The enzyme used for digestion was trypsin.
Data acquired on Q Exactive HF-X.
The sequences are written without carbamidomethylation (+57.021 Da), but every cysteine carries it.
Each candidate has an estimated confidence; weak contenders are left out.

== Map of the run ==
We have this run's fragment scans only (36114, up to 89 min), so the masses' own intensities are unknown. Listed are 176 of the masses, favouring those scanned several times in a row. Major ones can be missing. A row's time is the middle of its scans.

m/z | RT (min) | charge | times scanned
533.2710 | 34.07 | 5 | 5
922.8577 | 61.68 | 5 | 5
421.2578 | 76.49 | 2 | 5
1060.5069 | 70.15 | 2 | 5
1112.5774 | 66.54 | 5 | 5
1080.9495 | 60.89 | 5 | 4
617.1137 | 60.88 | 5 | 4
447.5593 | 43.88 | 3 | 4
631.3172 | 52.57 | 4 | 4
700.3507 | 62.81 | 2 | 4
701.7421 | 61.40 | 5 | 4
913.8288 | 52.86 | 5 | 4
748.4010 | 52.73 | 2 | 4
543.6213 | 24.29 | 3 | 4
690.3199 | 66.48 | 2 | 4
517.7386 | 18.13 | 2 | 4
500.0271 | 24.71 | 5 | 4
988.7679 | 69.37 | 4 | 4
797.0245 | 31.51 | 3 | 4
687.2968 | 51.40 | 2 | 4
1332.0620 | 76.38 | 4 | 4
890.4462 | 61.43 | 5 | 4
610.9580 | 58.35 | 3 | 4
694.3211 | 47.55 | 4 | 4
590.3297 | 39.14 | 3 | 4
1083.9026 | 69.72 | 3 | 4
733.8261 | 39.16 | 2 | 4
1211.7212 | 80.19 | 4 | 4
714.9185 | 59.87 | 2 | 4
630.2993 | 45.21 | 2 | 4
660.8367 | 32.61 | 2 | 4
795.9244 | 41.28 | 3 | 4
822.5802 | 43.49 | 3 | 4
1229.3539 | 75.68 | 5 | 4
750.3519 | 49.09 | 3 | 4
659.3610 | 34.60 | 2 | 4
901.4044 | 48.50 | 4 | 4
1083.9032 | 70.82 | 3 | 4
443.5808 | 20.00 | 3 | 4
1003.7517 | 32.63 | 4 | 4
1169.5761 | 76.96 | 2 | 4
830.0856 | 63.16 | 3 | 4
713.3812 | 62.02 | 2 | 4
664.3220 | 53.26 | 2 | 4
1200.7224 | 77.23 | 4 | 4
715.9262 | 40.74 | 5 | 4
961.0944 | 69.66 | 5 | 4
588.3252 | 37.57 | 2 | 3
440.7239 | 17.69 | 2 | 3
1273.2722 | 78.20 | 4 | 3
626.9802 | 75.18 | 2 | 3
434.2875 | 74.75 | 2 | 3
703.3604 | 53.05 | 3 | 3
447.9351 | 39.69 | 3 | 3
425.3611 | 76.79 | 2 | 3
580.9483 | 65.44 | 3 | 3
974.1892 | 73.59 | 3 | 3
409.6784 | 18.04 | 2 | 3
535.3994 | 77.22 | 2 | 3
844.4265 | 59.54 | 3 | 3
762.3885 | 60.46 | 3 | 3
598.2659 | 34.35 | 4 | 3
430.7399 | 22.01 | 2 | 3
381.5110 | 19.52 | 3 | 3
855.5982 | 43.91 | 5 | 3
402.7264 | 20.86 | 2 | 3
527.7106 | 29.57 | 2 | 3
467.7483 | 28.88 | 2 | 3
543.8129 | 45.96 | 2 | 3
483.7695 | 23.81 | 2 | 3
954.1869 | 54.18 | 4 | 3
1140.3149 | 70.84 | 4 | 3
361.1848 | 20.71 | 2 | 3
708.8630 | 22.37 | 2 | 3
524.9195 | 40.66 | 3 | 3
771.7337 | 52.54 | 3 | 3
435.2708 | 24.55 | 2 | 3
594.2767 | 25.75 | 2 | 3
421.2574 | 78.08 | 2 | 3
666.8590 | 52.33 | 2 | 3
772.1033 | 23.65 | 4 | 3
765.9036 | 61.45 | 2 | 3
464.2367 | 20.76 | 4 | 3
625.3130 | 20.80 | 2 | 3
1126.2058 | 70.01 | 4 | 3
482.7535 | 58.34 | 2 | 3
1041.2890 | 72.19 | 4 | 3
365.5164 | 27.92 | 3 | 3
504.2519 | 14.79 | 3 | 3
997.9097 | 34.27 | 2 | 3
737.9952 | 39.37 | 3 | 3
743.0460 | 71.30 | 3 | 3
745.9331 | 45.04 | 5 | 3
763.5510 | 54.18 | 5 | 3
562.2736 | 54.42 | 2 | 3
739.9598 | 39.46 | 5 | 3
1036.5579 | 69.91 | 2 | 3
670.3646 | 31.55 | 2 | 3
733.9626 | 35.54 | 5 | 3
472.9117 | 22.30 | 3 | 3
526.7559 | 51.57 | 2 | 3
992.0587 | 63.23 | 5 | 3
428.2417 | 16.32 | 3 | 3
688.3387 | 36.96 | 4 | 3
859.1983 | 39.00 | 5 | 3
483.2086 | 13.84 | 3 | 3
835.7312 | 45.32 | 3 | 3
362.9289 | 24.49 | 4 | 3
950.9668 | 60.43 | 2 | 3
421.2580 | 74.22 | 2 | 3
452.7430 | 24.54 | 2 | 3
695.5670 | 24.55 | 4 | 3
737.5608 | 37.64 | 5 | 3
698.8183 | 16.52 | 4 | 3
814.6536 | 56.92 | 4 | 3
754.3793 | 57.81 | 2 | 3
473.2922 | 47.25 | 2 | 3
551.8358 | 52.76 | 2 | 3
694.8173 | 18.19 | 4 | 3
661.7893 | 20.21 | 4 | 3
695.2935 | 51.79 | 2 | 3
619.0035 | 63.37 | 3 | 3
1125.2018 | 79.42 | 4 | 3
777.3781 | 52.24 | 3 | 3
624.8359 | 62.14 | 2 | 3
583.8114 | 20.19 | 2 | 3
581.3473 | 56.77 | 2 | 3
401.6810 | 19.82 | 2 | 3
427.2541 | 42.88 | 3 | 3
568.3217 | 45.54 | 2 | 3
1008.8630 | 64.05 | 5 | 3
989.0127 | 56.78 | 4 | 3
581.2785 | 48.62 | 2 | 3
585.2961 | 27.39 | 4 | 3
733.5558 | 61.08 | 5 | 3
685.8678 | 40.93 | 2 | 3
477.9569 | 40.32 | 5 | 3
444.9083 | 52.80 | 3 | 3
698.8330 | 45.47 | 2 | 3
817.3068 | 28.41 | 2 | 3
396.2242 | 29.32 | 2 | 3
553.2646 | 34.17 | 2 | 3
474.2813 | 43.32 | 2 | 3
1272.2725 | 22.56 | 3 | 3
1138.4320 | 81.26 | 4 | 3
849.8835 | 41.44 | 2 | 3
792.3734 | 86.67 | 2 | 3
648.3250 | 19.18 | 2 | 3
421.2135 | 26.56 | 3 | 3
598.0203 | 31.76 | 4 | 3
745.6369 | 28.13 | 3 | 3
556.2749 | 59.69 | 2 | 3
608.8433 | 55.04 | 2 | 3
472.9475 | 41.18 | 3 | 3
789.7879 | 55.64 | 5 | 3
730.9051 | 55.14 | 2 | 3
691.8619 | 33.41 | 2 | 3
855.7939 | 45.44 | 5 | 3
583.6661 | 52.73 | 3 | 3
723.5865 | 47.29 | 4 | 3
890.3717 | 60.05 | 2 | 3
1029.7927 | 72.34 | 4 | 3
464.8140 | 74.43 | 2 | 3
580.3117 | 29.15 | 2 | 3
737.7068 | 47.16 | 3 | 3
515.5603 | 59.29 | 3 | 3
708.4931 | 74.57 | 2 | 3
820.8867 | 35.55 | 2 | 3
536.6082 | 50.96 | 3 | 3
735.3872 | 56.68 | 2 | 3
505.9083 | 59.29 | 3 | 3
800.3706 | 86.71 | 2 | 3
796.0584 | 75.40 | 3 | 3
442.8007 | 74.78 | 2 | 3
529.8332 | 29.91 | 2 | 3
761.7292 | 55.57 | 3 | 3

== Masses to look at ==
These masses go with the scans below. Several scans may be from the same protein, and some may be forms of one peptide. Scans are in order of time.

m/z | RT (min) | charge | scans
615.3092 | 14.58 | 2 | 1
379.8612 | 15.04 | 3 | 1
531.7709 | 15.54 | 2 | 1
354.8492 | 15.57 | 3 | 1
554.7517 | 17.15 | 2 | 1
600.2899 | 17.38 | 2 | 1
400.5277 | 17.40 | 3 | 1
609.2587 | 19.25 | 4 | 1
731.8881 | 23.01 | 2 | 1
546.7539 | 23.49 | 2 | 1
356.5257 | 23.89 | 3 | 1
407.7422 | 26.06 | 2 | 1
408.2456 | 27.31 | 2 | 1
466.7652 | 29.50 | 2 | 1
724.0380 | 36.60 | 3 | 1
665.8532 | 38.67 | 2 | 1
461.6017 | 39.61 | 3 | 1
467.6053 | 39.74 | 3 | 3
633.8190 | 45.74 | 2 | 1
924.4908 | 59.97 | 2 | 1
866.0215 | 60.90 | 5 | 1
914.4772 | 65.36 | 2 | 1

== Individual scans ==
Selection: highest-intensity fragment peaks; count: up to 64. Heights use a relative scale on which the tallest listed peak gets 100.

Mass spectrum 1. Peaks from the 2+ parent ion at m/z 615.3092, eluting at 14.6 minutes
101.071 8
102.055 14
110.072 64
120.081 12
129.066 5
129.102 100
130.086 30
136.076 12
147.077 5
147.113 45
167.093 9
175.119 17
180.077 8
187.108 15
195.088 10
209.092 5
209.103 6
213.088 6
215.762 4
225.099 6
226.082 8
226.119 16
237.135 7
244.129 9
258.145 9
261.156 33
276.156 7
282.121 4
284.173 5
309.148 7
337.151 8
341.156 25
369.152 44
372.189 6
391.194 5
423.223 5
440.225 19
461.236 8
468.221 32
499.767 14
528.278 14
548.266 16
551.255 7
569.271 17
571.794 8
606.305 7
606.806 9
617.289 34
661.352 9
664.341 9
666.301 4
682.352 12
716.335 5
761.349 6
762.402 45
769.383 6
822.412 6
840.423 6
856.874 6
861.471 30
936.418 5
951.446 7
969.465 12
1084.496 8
Assignments: 102.055 imm(E) | 110.072 imm(H) | 129.102 y1-18 | 130.086 y1-17 | 147.077 a2 | 147.113 y1 | 167.093 GH-28 internal | 195.088 GH internal | 237.135 HV internal | 244.129 y2-17 | 261.156 y2 | 282.121 SGH internal | 341.156 a4 | 369.152 b4 | 372.189 y3-18 | 440.225 a5 | 461.236 y4 | 468.221 b5 | 499.767 y9^2+ | 528.278 y10^2+ | 548.266 y5 | 551.255 b6-18 | 569.271 b6 | 571.794 y11^2+ | 606.305 prec-18^2+ | 606.806 prec-18^2+ M+1 | 661.352 y6 | 664.341 b7-18 | 682.352 b7 | 762.402 y7 | 769.383 b8 | 822.412 b9-18 | 840.423 b9 | 861.471 y8 | 951.446 b10-18 | 969.465 b10
Sequence: SSGHVTLSAENK (confident)

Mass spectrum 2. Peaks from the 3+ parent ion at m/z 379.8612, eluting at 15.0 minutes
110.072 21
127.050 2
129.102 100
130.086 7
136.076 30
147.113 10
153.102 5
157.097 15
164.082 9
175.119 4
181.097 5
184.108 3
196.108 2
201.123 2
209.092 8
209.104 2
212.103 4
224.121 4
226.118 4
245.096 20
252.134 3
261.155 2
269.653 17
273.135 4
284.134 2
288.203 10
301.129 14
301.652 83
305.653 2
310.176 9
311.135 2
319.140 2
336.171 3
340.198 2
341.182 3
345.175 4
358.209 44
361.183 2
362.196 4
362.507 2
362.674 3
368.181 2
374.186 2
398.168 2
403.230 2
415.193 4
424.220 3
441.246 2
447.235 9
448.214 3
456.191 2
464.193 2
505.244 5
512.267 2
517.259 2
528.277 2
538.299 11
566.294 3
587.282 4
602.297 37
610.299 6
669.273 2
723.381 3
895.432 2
Assignments: 110.072 imm(H) | 129.102 y1-18 | 130.086 y1-17 | 136.076 imm(Y) | 147.113 y1 | 224.121 y3^2+ | 226.118 b2-17 | 305.653 y4^2+ | 310.176 y2 | 362.196 y5^2+ | 374.186 prec-17^3+ | 398.168 b4-17 | 415.193 b4 | 447.235 y3 | 448.214 y7^2+ | 464.193 YHY internal | 512.267 y8^2+ | 528.277 b5 | 610.299 y4 | 723.381 y5 | 895.432 y7
Sequence: NKGDLYHYK (confident)

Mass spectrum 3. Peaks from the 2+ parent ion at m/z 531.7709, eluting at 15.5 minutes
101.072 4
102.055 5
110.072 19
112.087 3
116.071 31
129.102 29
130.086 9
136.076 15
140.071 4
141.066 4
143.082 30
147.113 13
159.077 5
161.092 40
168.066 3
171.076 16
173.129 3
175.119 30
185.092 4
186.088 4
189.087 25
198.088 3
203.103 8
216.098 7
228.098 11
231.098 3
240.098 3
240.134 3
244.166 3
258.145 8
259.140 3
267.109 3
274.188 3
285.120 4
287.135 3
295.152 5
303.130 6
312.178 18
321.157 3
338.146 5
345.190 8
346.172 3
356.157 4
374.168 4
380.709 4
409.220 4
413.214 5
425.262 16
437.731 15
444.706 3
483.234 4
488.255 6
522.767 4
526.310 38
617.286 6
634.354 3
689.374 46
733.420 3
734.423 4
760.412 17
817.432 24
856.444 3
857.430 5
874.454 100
Assignments: 110.072 imm(H) | 112.087 imm(R-17) | 136.076 imm(Y) | 141.066 TG-18 internal | 159.077 TG internal | 161.092 a2 | 171.076 b2-18 | 175.119 y1 | 186.088 GGA internal | 189.087 b2 | 198.088 TGG-18 internal | 216.098 TGG internal | 228.098 b3-18 | 285.120 b4-18 | 287.135 TGGA internal | 295.152 y2-17 | 303.130 b4 | 312.178 y2 | 345.190 y5^2+ | 346.172 a5 | 356.157 b5-18 | 374.168 b5 | 380.709 y6^2+ | 409.220 y7^2+ | 425.262 y3 | 437.731 y8^2+ | 488.255 y9^2+ | 522.767 prec-18^2+ | 526.310 y4 | 689.374 y5 | 760.412 y6 | 817.432 y7 | 856.444 y8-18 | 857.430 y8-17 | 874.454 y8
Sequence: STGGAYTIHR (confident)

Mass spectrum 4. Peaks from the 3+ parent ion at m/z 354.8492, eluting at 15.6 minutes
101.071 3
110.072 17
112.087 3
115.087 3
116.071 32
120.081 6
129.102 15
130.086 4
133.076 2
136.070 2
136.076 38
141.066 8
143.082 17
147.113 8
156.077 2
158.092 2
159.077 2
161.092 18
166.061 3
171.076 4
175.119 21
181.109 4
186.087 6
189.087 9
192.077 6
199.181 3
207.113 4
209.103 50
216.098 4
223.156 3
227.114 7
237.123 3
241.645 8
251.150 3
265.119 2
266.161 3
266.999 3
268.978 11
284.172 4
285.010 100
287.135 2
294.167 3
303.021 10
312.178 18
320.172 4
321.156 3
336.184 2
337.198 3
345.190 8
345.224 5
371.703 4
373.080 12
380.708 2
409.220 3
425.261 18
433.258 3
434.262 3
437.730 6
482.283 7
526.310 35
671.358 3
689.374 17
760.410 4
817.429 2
Same neutral mass as scan 3, at another charge and at about the same time. The peaks in common include that scan's y4, y5, y5^2+, y6, y6^2+, y7, y7^2+ and y8^2+.
Assignments: 110.072 imm(H) | 112.087 imm(R-17) | 136.076 imm(Y) | 158.092 y1-17 | 161.092 a2 | 171.076 b2-18 | 175.119 y1 | 186.087 GGA internal | 189.087 b2 | 216.098 TGG internal | 287.135 TGGA internal | 294.167 y2-18 | 312.178 y2 | 336.184 y5-18^2+ | 345.190 y5^2+ | 371.703 y6-18^2+ | 380.708 y6^2+ | 409.220 y7^2+ | 425.261 y3 | 437.730 y8^2+ | 526.310 y4 | 671.358 y5-18 | 689.374 y5 | 760.410 y6 | 817.429 y7
Sequence: STGGAYTIHR (confident)

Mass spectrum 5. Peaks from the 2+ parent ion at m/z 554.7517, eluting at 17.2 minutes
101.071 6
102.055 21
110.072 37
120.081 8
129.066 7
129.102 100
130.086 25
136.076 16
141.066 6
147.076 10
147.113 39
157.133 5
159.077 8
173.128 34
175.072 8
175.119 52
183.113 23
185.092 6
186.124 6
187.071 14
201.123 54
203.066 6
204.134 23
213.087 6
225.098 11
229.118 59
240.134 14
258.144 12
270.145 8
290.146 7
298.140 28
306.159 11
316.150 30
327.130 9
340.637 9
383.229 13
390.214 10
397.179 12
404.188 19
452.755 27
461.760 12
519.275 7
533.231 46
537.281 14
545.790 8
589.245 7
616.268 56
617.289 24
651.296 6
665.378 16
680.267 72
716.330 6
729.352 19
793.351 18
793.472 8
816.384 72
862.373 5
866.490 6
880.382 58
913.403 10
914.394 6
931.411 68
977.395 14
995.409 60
Assignments: 102.055 imm(E) | 175.119 y1 | 201.123 a2 | 229.118 b2 | 290.146 y2 | 298.140 b3-18 | 316.150 b3 | 340.637 y5^2+ | 397.179 y6^2+ | 404.188 y3 | 533.231 y4 | 616.268 y5-64 | 680.267 y5 | 729.352 y6-64 | 793.351 y6 | 816.384 y7-64 | 862.373 y7-18 | 880.382 y7 | 931.411 y8-64 | 977.395 y8-18 | 995.409 y8
Sequence: IDSLM[+15.9949]ENDR (confident)

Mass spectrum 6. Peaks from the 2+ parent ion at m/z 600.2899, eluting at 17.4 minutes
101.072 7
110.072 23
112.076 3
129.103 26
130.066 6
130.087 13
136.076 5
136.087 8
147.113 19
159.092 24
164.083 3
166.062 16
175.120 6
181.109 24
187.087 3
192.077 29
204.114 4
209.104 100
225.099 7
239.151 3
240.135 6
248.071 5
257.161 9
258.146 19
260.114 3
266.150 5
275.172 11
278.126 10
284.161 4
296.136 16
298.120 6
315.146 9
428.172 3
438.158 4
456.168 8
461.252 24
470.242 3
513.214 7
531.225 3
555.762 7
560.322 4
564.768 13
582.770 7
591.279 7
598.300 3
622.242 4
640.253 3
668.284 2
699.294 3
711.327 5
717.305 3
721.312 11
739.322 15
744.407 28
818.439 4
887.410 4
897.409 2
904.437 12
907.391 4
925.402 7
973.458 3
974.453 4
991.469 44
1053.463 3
Assignments: 101.072 imm(Q) | 110.072 imm(H) | 129.103 y1-18 | 130.087 y1-17 | 147.113 y1 | 159.092 imm(W) | 181.109 a2 | 209.104 b2 | 225.099 HS internal | 248.071 SC internal | 257.161 y2-18 | 258.146 y2-17 | 266.150 PSV-18 internal | 275.172 y2 | 278.126 b3-18 | 284.161 PSV internal | 296.136 b3 | 315.146 WQ internal | 428.172 a4 | 438.158 b4-18 | 456.168 b4 | 461.252 y3 | 470.242 PSVW internal | 555.762 y9-18^2+ | 560.322 y4 | 564.768 y9^2+ | 591.279 prec-18^2+ | 598.300 PSVWQ internal | 622.242 b6-18 | 640.253 b6 | 711.327 a7 | 721.312 b7-18 | 739.322 b7 | 744.407 y6 | 887.410 y7-17 | 897.409 a8 | 904.437 y7 | 907.391 b8-18 | 925.402 b8 | 973.458 y8-18 | 991.469 y8 | 1053.463 b9
Sequence: AHSCPSVWQK (probable)

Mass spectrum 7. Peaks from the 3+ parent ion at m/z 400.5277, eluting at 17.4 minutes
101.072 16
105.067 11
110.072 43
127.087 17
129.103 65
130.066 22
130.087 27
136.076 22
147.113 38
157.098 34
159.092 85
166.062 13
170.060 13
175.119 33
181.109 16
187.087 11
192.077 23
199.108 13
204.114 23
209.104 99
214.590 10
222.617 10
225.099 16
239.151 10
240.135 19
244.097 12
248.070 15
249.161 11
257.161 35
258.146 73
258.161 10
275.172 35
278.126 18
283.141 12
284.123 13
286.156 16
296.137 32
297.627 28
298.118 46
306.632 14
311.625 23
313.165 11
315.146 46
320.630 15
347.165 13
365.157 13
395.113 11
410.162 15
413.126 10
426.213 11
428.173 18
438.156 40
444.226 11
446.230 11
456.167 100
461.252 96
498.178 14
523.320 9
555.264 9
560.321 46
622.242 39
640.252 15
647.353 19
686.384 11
Same neutral mass as scan 6, at another charge and at about the same time. Recurring here: scan 6's b2, b3, b4, b6, y1, y2, y3 and y4.
Assignments: 101.072 imm(Q) | 110.072 imm(H) | 129.103 y1-18 | 130.087 y1-17 | 147.113 y1 | 159.092 imm(W) | 181.109 a2 | 209.104 b2 | 222.617 y3-17^2+ | 225.099 HS internal | 248.070 SC internal | 257.161 y2-18 | 258.146 y2-17 | 258.161 VW-28 internal | 275.172 y2 | 278.126 b3-18 | 286.156 VW internal | 296.137 b3 | 311.625 b6-18^2+ | 315.146 WQ internal | 320.630 b6^2+ | 428.173 a4 | 438.156 b4-18 | 444.226 y3-17 | 456.167 b4 | 461.252 y3 | 560.321 y4 | 622.242 b6-18 | 640.252 b6 | 647.353 y5
Sequence: AHSCPSVWQK (confident)

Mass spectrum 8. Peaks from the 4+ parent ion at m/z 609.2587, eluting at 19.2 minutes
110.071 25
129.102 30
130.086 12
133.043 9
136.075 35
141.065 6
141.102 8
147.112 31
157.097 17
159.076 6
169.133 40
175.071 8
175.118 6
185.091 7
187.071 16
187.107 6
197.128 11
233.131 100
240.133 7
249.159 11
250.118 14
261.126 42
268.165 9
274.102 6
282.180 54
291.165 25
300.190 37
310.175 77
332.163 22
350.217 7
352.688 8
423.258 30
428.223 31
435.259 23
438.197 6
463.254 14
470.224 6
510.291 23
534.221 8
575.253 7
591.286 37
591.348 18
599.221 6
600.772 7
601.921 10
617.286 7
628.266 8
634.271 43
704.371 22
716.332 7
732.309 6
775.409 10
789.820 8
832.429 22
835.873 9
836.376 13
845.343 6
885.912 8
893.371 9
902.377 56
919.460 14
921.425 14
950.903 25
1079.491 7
Assignments: 110.071 imm(H) | 129.102 y1-18 | 130.086 y1-17 | 133.043 imm(C(cam)) | 136.075 imm(Y) | 147.112 y1 | 157.097 SP-28 internal | 159.076 AD-28 internal | 185.091 SP internal | 187.071 AD internal | 197.128 b2-64 | 233.131 a2 | 261.126 b2 | 268.165 b3-64 | 274.102 ADS internal | 291.165 y3 | 332.163 b3 | 352.688 y6^2+ | 428.223 y4 | 438.197 PPQD internal | 470.224 b5-64 | 534.221 b5 | 575.253 PPQDH internal | 591.286 y5 | 601.921 y16^3+ | 634.271 y17^3+ | 704.371 y6 | 732.309 y13^2+ | 775.409 y7 | 789.820 y14^2+ | 832.429 y8 | 845.343 y15-17^2+ | 893.371 y16-18^2+ | 902.377 y16^2+ | 919.460 y9 | 950.903 y17^2+ | 1079.491 y10
Sequence: M[+15.9949]LADSPPQDHSCCSGALYHGSK (confident)

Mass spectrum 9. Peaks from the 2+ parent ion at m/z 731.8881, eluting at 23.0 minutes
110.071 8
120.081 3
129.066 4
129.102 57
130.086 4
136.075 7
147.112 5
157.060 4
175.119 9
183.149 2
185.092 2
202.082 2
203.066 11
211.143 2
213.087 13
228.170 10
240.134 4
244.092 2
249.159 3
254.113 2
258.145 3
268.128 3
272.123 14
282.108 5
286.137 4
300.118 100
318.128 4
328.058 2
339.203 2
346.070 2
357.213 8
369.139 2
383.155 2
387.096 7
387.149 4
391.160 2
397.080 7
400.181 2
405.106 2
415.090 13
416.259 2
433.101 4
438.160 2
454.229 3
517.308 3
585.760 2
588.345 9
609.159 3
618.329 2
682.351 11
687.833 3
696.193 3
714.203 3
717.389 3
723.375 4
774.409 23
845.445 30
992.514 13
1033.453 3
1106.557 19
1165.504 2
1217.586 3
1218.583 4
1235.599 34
Assignments: 120.081 imm(F) | 175.119 y1 | 211.143 b2-17 | 228.170 b2 | 339.203 b3-18 | 357.213 b3 | 391.160 ENF internal | 416.259 y3 | 454.229 b4-17 | 517.308 y4 | 588.345 y5 | 618.329 b5 | 682.351 y12^2+ | 717.389 y6 | 723.375 prec-17^2+ | 774.409 y7 | 845.445 y8 | 992.514 y9 | 1106.557 y10 | 1217.586 y11-18 | 1218.583 y11-17 | 1235.599 y11
Sequence: VKENFAGEATLQR (confident)

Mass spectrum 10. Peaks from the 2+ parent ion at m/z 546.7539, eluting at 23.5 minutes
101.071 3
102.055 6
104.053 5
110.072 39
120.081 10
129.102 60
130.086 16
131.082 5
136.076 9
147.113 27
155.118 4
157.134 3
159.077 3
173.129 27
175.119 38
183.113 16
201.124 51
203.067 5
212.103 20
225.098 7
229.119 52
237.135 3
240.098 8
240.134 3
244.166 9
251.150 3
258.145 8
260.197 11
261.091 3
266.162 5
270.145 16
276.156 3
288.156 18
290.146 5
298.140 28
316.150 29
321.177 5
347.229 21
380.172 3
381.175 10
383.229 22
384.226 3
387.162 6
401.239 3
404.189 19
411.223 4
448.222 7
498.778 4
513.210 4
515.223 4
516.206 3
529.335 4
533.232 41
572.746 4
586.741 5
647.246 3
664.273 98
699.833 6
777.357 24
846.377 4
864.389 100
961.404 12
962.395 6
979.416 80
Against scan 5, this peptide measures about 16.00 Da lighter. The peaks in common include scan 5's b2, b3, y1, y2, y3 and y4. Shifted by that mass: scan 5's y5 to 664.273, y6 to 777.357, y7 to 864.389, y8 to 979.416.
Assignments: 102.055 imm(E) | 104.053 imm(M) | 175.119 y1 | 201.124 a2 | 203.067 DS internal | 229.119 b2 | 261.091 ME internal | 288.156 a3 | 290.146 y2 | 298.140 b3-18 | 316.150 b3 | 387.162 y3-17 | 404.189 y3 | 411.223 b4-18 | 515.223 y4-18 | 516.206 y4-17 | 533.232 y4 | 647.246 y5-17 | 664.273 y5 | 777.357 y6 | 846.377 y7-18 | 864.389 y7 | 961.404 y8-18 | 962.395 y8-17 | 979.416 y8
Sequence: IDSLMENDR (confident)

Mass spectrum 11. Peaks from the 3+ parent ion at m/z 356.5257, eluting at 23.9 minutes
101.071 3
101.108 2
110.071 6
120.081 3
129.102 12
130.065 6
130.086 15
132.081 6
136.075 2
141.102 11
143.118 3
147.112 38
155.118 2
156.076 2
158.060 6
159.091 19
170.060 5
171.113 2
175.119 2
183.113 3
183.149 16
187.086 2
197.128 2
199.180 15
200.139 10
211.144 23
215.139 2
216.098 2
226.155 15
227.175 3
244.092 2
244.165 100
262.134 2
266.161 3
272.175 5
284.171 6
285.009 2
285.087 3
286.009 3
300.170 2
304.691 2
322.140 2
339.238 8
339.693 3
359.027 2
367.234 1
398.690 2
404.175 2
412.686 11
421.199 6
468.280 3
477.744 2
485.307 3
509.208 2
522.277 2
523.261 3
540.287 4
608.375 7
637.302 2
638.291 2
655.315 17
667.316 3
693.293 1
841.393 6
Assignments: 101.071 imm(Q) | 101.108 imm(K) | 110.071 imm(H) | 129.102 y1-18 | 130.086 y1-17 | 147.112 y1 | 159.091 imm(W) | 199.180 a2 | 227.175 b2 | 262.134 y4-17^2+ | 266.161 y2-18 | 284.171 y2 | 412.686 y6-17^2+ | 421.199 y6^2+ | 477.744 y7^2+ | 509.208 DQQH internal | 522.277 y4-18 | 523.261 y4-17 | 540.287 y4 | 637.302 y5-18 | 638.291 y5-17 | 655.315 y5 | 841.393 y6
Sequence: LLWDQQHK (confident)

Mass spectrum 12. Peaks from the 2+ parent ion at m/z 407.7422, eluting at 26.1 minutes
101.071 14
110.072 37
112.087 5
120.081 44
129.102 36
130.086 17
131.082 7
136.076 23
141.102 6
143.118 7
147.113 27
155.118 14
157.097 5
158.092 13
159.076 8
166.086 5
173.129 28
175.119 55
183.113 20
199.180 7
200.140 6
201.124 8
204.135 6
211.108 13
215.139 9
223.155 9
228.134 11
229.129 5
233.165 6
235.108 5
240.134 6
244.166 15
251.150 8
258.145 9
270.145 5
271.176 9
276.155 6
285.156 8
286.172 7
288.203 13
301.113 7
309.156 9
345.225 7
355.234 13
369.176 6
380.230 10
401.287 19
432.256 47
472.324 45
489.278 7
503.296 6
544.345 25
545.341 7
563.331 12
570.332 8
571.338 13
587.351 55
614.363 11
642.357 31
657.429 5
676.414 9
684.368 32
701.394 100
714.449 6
Assignments: 112.087 imm(R-17) | 158.092 y1-17 | 175.119 y1 | 200.140 a2 | 211.108 b2-17 | 228.134 b2 | 271.176 y2-17 | 288.203 y2 | 301.113 NDA internal | 401.287 y3 | 472.324 y4 | 587.351 y5 | 684.368 y6-17 | 701.394 y6
Sequence: INDALLR (confident)

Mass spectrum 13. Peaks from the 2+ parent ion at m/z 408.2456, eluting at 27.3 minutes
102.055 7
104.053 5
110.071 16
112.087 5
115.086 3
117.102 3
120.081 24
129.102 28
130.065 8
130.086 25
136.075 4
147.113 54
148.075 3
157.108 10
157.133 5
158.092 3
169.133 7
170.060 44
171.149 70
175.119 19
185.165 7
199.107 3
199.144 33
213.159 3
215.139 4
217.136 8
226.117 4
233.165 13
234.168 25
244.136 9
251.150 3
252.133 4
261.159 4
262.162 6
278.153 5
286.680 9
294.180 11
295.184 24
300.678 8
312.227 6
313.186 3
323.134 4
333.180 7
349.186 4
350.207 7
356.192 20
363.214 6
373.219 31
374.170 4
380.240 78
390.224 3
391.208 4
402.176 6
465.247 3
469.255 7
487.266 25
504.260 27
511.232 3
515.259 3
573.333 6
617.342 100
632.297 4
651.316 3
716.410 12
Assignments: 104.053 imm(M) | 112.087 imm(R-17) | 157.108 y1-18 | 158.092 y1-17 | 171.149 a2 | 175.119 y1 | 199.144 b2 | 312.227 b3 | 356.192 y3-17 | 373.219 y3 | 504.260 y4 | 617.342 y5 | 716.410 y6
Sequence: VVLMPTR (confident)

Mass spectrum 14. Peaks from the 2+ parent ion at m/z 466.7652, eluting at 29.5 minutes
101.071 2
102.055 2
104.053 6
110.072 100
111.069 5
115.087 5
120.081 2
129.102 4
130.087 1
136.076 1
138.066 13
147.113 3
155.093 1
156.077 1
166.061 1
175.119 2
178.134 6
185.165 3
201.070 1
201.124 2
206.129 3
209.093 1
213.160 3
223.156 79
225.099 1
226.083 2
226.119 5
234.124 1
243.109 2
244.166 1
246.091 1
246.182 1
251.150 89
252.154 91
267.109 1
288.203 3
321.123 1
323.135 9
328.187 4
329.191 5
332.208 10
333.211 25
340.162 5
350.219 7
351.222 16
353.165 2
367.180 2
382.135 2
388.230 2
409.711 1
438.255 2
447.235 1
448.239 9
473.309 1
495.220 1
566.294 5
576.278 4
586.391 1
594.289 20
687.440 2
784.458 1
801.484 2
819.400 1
Assignments: 104.053 imm(M) | 129.102 y1-18 | 130.087 y1-17 | 147.113 y1 | 246.091 b2 | 246.182 y2 | 473.309 y4 | 586.391 y5 | 687.440 y6 | 784.458 y7-17 | 801.484 y7
Sequence: MNTINLVK (probable)

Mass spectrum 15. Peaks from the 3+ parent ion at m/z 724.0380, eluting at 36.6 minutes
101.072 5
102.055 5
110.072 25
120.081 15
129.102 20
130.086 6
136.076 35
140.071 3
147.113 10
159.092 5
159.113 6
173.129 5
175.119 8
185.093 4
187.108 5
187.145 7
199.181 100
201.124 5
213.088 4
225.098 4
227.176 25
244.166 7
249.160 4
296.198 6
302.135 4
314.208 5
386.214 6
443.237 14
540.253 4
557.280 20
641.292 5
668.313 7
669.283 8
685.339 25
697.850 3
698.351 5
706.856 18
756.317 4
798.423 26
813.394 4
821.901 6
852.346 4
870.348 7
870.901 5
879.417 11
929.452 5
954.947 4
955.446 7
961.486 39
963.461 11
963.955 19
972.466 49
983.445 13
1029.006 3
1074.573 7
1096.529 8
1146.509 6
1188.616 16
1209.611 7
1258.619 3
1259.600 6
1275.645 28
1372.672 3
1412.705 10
Assignments: 101.072 imm(Q) | 102.055 imm(E) | 110.072 imm(H) | 136.076 imm(Y) | 159.113 SV-28 internal | 173.129 IS-28 internal | 175.119 y1 | 187.108 SV internal | 199.181 a2 | 201.124 IS internal | 225.098 HS internal | 227.176 b2 | 296.198 b3-18 | 302.135 SVD internal | 314.208 b3 | 386.214 y3 | 443.237 y4 | 540.253 y5-17 | 557.280 y5 | 668.313 y6-17 | 685.339 y6 | 697.850 y12-18^2+ | 698.351 y12-18^2+ M+1 | 706.856 y12^2+ | 798.423 y7 | 813.394 y14-17^2+ | 821.901 y14^2+ | 870.901 y15-17^2+ | 879.417 y15^2+ | 961.486 y8 | 963.461 y17-18^2+ | 963.955 y17-17^2+ | 972.466 y17^2+ | 1029.006 y18^2+ | 1074.573 y9 | 1096.529 b10 | 1188.616 y10 | 1209.611 b11 | 1258.619 y11-17 | 1275.645 y11 | 1372.672 b12 | 1412.705 y12
Sequence: LISVDTEHSNIYLQNGPNR (confident)

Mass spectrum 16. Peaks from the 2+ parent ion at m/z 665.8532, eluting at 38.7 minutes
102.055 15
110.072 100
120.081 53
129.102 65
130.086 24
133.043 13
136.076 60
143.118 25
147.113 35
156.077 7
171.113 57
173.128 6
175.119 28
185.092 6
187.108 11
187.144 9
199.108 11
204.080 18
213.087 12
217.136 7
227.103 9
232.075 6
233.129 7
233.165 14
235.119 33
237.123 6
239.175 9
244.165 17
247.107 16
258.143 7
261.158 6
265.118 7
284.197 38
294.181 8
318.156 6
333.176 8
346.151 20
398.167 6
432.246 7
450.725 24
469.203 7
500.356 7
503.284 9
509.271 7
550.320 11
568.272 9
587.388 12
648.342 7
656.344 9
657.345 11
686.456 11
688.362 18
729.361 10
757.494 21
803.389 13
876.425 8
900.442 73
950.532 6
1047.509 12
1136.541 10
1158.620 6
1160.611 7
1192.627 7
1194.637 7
Assignments: 102.055 imm(E) | 120.081 imm(F) | 129.102 y1-18 | 130.086 y1-17 | 143.118 a2 | 147.113 y1 | 171.113 b2 | 258.143 y2-18 | 284.197 b3 | 333.176 y3 | 398.167 PDGQ internal | 432.246 y4 | 450.725 y9^2+ | 469.203 PDGQA internal | 503.284 y5 | 568.272 PDGQAV internal | 657.345 prec-17^2+ | 688.362 y7 | 803.389 y8 | 900.442 y9 | 1047.509 y10
Sequence: AVLFPDGQAVGEK (confident)

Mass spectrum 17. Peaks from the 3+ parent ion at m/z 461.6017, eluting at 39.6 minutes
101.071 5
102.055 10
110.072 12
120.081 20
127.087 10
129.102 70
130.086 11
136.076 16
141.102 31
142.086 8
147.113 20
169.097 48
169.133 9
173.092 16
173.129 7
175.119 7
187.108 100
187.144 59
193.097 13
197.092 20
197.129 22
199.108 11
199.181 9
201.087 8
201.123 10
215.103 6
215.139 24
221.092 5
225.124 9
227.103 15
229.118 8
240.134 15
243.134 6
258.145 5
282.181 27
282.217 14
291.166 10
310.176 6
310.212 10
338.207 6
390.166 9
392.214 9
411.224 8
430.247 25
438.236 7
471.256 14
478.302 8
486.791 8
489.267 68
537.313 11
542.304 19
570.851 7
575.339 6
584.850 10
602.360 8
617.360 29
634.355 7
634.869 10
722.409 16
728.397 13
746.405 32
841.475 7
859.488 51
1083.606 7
Assignments: 102.055 imm(E) | 129.102 y1-18 | 130.086 y1-17 | 147.113 y1 | 169.097 a2 | 187.144 LT-28 internal | 197.092 b2 | 197.129 LT-18 internal | 199.108 PT internal | 215.139 LT internal | 225.124 IE-18 internal | 240.134 EK-18 internal | 243.134 IE internal | 258.145 EK internal | 282.181 a3 | 291.166 y3 | 310.176 b3 | 392.214 y4 | 411.224 b4 | 430.247 y8^2+ | 471.256 y5-18 | 486.791 y9^2+ | 489.267 y5 | 537.313 y10^2+ | 584.850 y11-18^2+ | 617.360 y6 | 728.397 y7-18 | 746.405 y7 | 841.475 y8-18 | 859.488 y8
Sequence: D[-18.0106]VLTIIEKPTGSK (likely) / DVLT[-18.0106]IIEKPTGSK (unlikely)

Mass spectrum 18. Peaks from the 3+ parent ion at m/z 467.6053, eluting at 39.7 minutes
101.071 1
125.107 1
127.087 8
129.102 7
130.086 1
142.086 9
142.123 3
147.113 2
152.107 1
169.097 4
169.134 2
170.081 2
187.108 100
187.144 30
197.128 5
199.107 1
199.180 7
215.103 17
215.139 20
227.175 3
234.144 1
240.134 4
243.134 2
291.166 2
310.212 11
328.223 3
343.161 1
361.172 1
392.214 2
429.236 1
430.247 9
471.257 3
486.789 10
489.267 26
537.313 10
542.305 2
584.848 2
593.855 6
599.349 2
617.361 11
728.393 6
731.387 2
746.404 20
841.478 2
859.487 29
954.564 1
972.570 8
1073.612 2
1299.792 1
Assignments: 129.102 y1-18 | 130.086 y1-17 | 147.113 y1 | 187.108 a2 | 187.144 LT-28 internal | 197.128 LT-18 internal | 199.107 PT internal | 199.180 II-28 internal | 215.103 b2 | 215.139 LT internal | 227.175 II internal | 234.144 y2 | 243.134 IE internal | 291.166 y3 | 310.212 LTI-18 internal | 328.223 LTI internal | 343.161 PTGS internal | 392.214 y4 | 429.236 b4 | 430.247 y8^2+ | 471.257 y5-18 | 486.789 y9^2+ | 489.267 y5 | 537.313 y10^2+ | 584.848 y11-18^2+ | 593.855 y11^2+ | 599.349 y6-18 | 617.361 y6 | 728.393 y7-18 | 746.404 y7 | 841.478 y8-18 | 859.487 y8 | 954.564 y9-18 | 972.570 y9 | 1073.612 y10
Sequence: DVLTIIEKPTGSK (confident)

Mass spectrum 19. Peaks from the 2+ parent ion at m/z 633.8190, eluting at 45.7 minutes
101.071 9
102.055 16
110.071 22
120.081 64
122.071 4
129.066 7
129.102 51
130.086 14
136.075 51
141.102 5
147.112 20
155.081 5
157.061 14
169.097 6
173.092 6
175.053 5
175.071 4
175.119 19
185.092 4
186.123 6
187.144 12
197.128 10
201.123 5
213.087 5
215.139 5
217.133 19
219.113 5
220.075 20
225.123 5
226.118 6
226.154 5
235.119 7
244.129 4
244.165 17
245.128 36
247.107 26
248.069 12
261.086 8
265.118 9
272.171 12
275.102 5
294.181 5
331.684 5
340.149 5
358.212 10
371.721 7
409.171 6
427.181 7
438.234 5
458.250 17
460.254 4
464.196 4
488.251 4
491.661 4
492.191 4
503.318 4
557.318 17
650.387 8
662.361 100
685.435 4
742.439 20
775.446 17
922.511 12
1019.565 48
Assignments: 120.081 imm(F) | 136.075 imm(Y) | 175.119 y1 | 220.075 a2 | 248.069 b2 | 331.684 y6^2+ | 358.212 PFL internal | 464.196 a4 | 488.251 PGVYA internal | 492.191 b4 | 662.361 y6 | 775.446 y7 | 922.511 y8 | 1019.565 y9
Sequence: CSPFLPGVYAR (confident)

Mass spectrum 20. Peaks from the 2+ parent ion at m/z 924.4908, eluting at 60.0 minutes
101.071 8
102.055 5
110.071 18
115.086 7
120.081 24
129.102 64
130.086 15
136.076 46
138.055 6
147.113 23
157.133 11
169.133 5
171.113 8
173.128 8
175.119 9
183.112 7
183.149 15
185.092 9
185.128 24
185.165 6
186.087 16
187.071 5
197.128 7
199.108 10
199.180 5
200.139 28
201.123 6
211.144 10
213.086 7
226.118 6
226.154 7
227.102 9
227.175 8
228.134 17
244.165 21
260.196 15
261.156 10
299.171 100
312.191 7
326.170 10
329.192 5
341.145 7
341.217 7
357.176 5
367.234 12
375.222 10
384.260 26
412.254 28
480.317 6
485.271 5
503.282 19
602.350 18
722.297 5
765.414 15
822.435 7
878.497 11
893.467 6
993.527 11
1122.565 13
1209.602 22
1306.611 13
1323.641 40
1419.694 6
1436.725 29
Assignments: 101.071 imm(Q) | 102.055 imm(E) | 129.102 y1-18 | 130.086 y1-17 | 136.076 imm(Y) | 147.113 y1 | 157.133 a2 | 185.128 b2 | 186.087 AN internal | 199.180 IL-28 internal | 200.139 NI-28 internal | 227.175 IL internal | 228.134 NI internal | 260.196 y2 | 299.171 b3 | 341.217 NIL internal | 357.176 QDL internal | 375.222 y3 | 384.260 a4 | 412.254 b4 | 485.271 y4-18 | 503.282 y4 | 602.350 y5 | 765.414 y6 | 878.497 y7 | 993.527 y8 | 1122.565 y9 | 1209.602 y10 | 1306.611 y11-17 | 1323.641 y11 | 1419.694 y12-17 | 1436.725 y12
Sequence: IANILNSEDLYVQDLK (confident)

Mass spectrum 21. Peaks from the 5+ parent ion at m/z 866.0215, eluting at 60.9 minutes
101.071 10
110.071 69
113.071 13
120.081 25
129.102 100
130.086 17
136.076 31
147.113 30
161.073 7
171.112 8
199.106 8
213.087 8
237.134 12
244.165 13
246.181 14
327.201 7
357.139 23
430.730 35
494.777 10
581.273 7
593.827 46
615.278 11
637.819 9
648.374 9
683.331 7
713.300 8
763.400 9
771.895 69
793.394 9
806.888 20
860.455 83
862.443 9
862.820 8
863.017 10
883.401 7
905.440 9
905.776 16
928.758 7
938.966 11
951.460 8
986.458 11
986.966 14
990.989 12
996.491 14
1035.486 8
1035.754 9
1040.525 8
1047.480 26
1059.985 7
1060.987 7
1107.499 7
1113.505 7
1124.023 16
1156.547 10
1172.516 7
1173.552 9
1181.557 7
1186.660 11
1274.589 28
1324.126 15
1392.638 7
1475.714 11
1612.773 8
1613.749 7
Assignments: 101.071 imm(Q) | 110.071 imm(H) | 120.081 imm(F) | 129.102 y1-18 | 130.086 y1-17 | 147.113 y1 | 161.073 a2 | 171.112 GL internal | 199.106 PT internal | 213.087 DP internal | 237.134 VH internal | 246.181 y2 | 327.201 PTK internal | 357.139 PGSD internal | 430.730 y8^2+ | 494.777 y9^2+ | 593.827 y11^2+ | 615.278 PDATMV internal | 648.374 y6 | 713.300 b7 | 763.400 y7 | 771.895 y15^2+ | 806.888 b15^2+ | 860.455 y8 | 883.401 b9 | 905.440 y25^3+ | 905.776 y25^3+ M+1 | 928.758 b25^3+ | 938.966 y18-17^2+ | 986.458 b18^2+ | 986.966 b18^2+ M+1 | 990.989 y19^2+ | 996.491 b10 | 1035.486 b11-18 | 1040.525 y20^2+ | 1047.480 b29^3+ | 1059.985 b19^2+ | 1113.505 b31^3+ | 1124.023 b20^2+ | 1173.552 b21^2+ | 1181.557 b12 | 1186.660 y11 | 1274.589 b23^2+ | 1324.126 b24^2+ | 1392.638 b25^2+ | 1475.714 b14 | 1612.773 b15
Sequence: GMSAQTHGLLGQFFHPFDFQVSDVHPGSDPTKPDATMVVK (confident)

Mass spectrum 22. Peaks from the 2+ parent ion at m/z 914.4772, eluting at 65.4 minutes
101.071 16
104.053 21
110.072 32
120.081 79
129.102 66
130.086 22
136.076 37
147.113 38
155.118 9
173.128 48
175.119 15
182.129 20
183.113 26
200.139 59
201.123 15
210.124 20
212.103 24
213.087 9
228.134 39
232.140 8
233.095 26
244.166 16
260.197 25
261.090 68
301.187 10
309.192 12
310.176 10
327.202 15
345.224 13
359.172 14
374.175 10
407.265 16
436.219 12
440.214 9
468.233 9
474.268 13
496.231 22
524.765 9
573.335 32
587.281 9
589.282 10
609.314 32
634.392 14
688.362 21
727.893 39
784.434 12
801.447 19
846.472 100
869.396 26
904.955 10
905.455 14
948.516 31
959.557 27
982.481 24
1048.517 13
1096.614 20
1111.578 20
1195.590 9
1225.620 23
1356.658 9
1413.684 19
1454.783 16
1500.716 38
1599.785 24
Assignments: 104.053 imm(M) | 110.072 imm(H) | 120.081 imm(F) | 129.102 y1-18 | 130.086 y1-17 | 147.113 y1 | 200.139 NL-28 internal | 212.103 PN internal | 213.087 PD internal | 228.134 NL internal | 233.095 a2 | 260.197 y2 | 261.090 b2 | 359.172 PNF internal | 374.175 b3 | 407.265 y3 | 440.214 IPDN internal | 496.231 PNFH internal | 587.281 PDNLF internal | 609.314 PNFHI internal | 634.392 y5 | 727.893 y12^2+ | 784.434 y13^2+ | 846.472 y7 | 869.396 b7 | 959.557 y8 | 982.481 b8 | 1096.614 y9 | 1454.783 y12
Sequence: MELPNFHIPDNLFLK (confident)

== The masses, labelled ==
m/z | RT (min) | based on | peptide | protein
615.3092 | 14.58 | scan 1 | SSGHVTLSAENK | -
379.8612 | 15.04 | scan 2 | NKGDLYHYK | -
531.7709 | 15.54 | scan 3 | STGGAYTIHR | -
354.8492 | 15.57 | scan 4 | STGGAYTIHR | -
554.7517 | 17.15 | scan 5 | IDSLM[+15.9949]ENDR | -
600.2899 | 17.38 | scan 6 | AHSCPSVWQK | -
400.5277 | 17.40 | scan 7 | AHSCPSVWQK | -
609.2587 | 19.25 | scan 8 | M[+15.9949]LADSPPQDHSCCSGALYHGSK | -
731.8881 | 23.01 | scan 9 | VKENFAGEATLQR | APOB
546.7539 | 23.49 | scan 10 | IDSLMENDR | -
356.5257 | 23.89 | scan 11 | LLWDQQHK | -
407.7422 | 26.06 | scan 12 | INDALLR | -
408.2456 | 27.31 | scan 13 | VVLMPTR | -
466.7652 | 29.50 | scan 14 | MNTINLVK | -
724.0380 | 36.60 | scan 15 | LISVDTEHSNIYLQNGPNR | -
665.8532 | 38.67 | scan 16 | AVLFPDGQAVGEK | -
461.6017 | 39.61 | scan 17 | D[-18.0106]VLTIIEKPTGSK (site uncertain) | -
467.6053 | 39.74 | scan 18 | DVLTIIEKPTGSK | -
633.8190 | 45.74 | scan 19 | CSPFLPGVYAR | -
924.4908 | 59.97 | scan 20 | IANILNSEDLYVQDLK | -
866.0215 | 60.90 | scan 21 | GMSAQTHGLLGQFFHPFDFQVSDVHPGSDPTKPDATMVVK | -
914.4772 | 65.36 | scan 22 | MELPNFHIPDNLFLK | -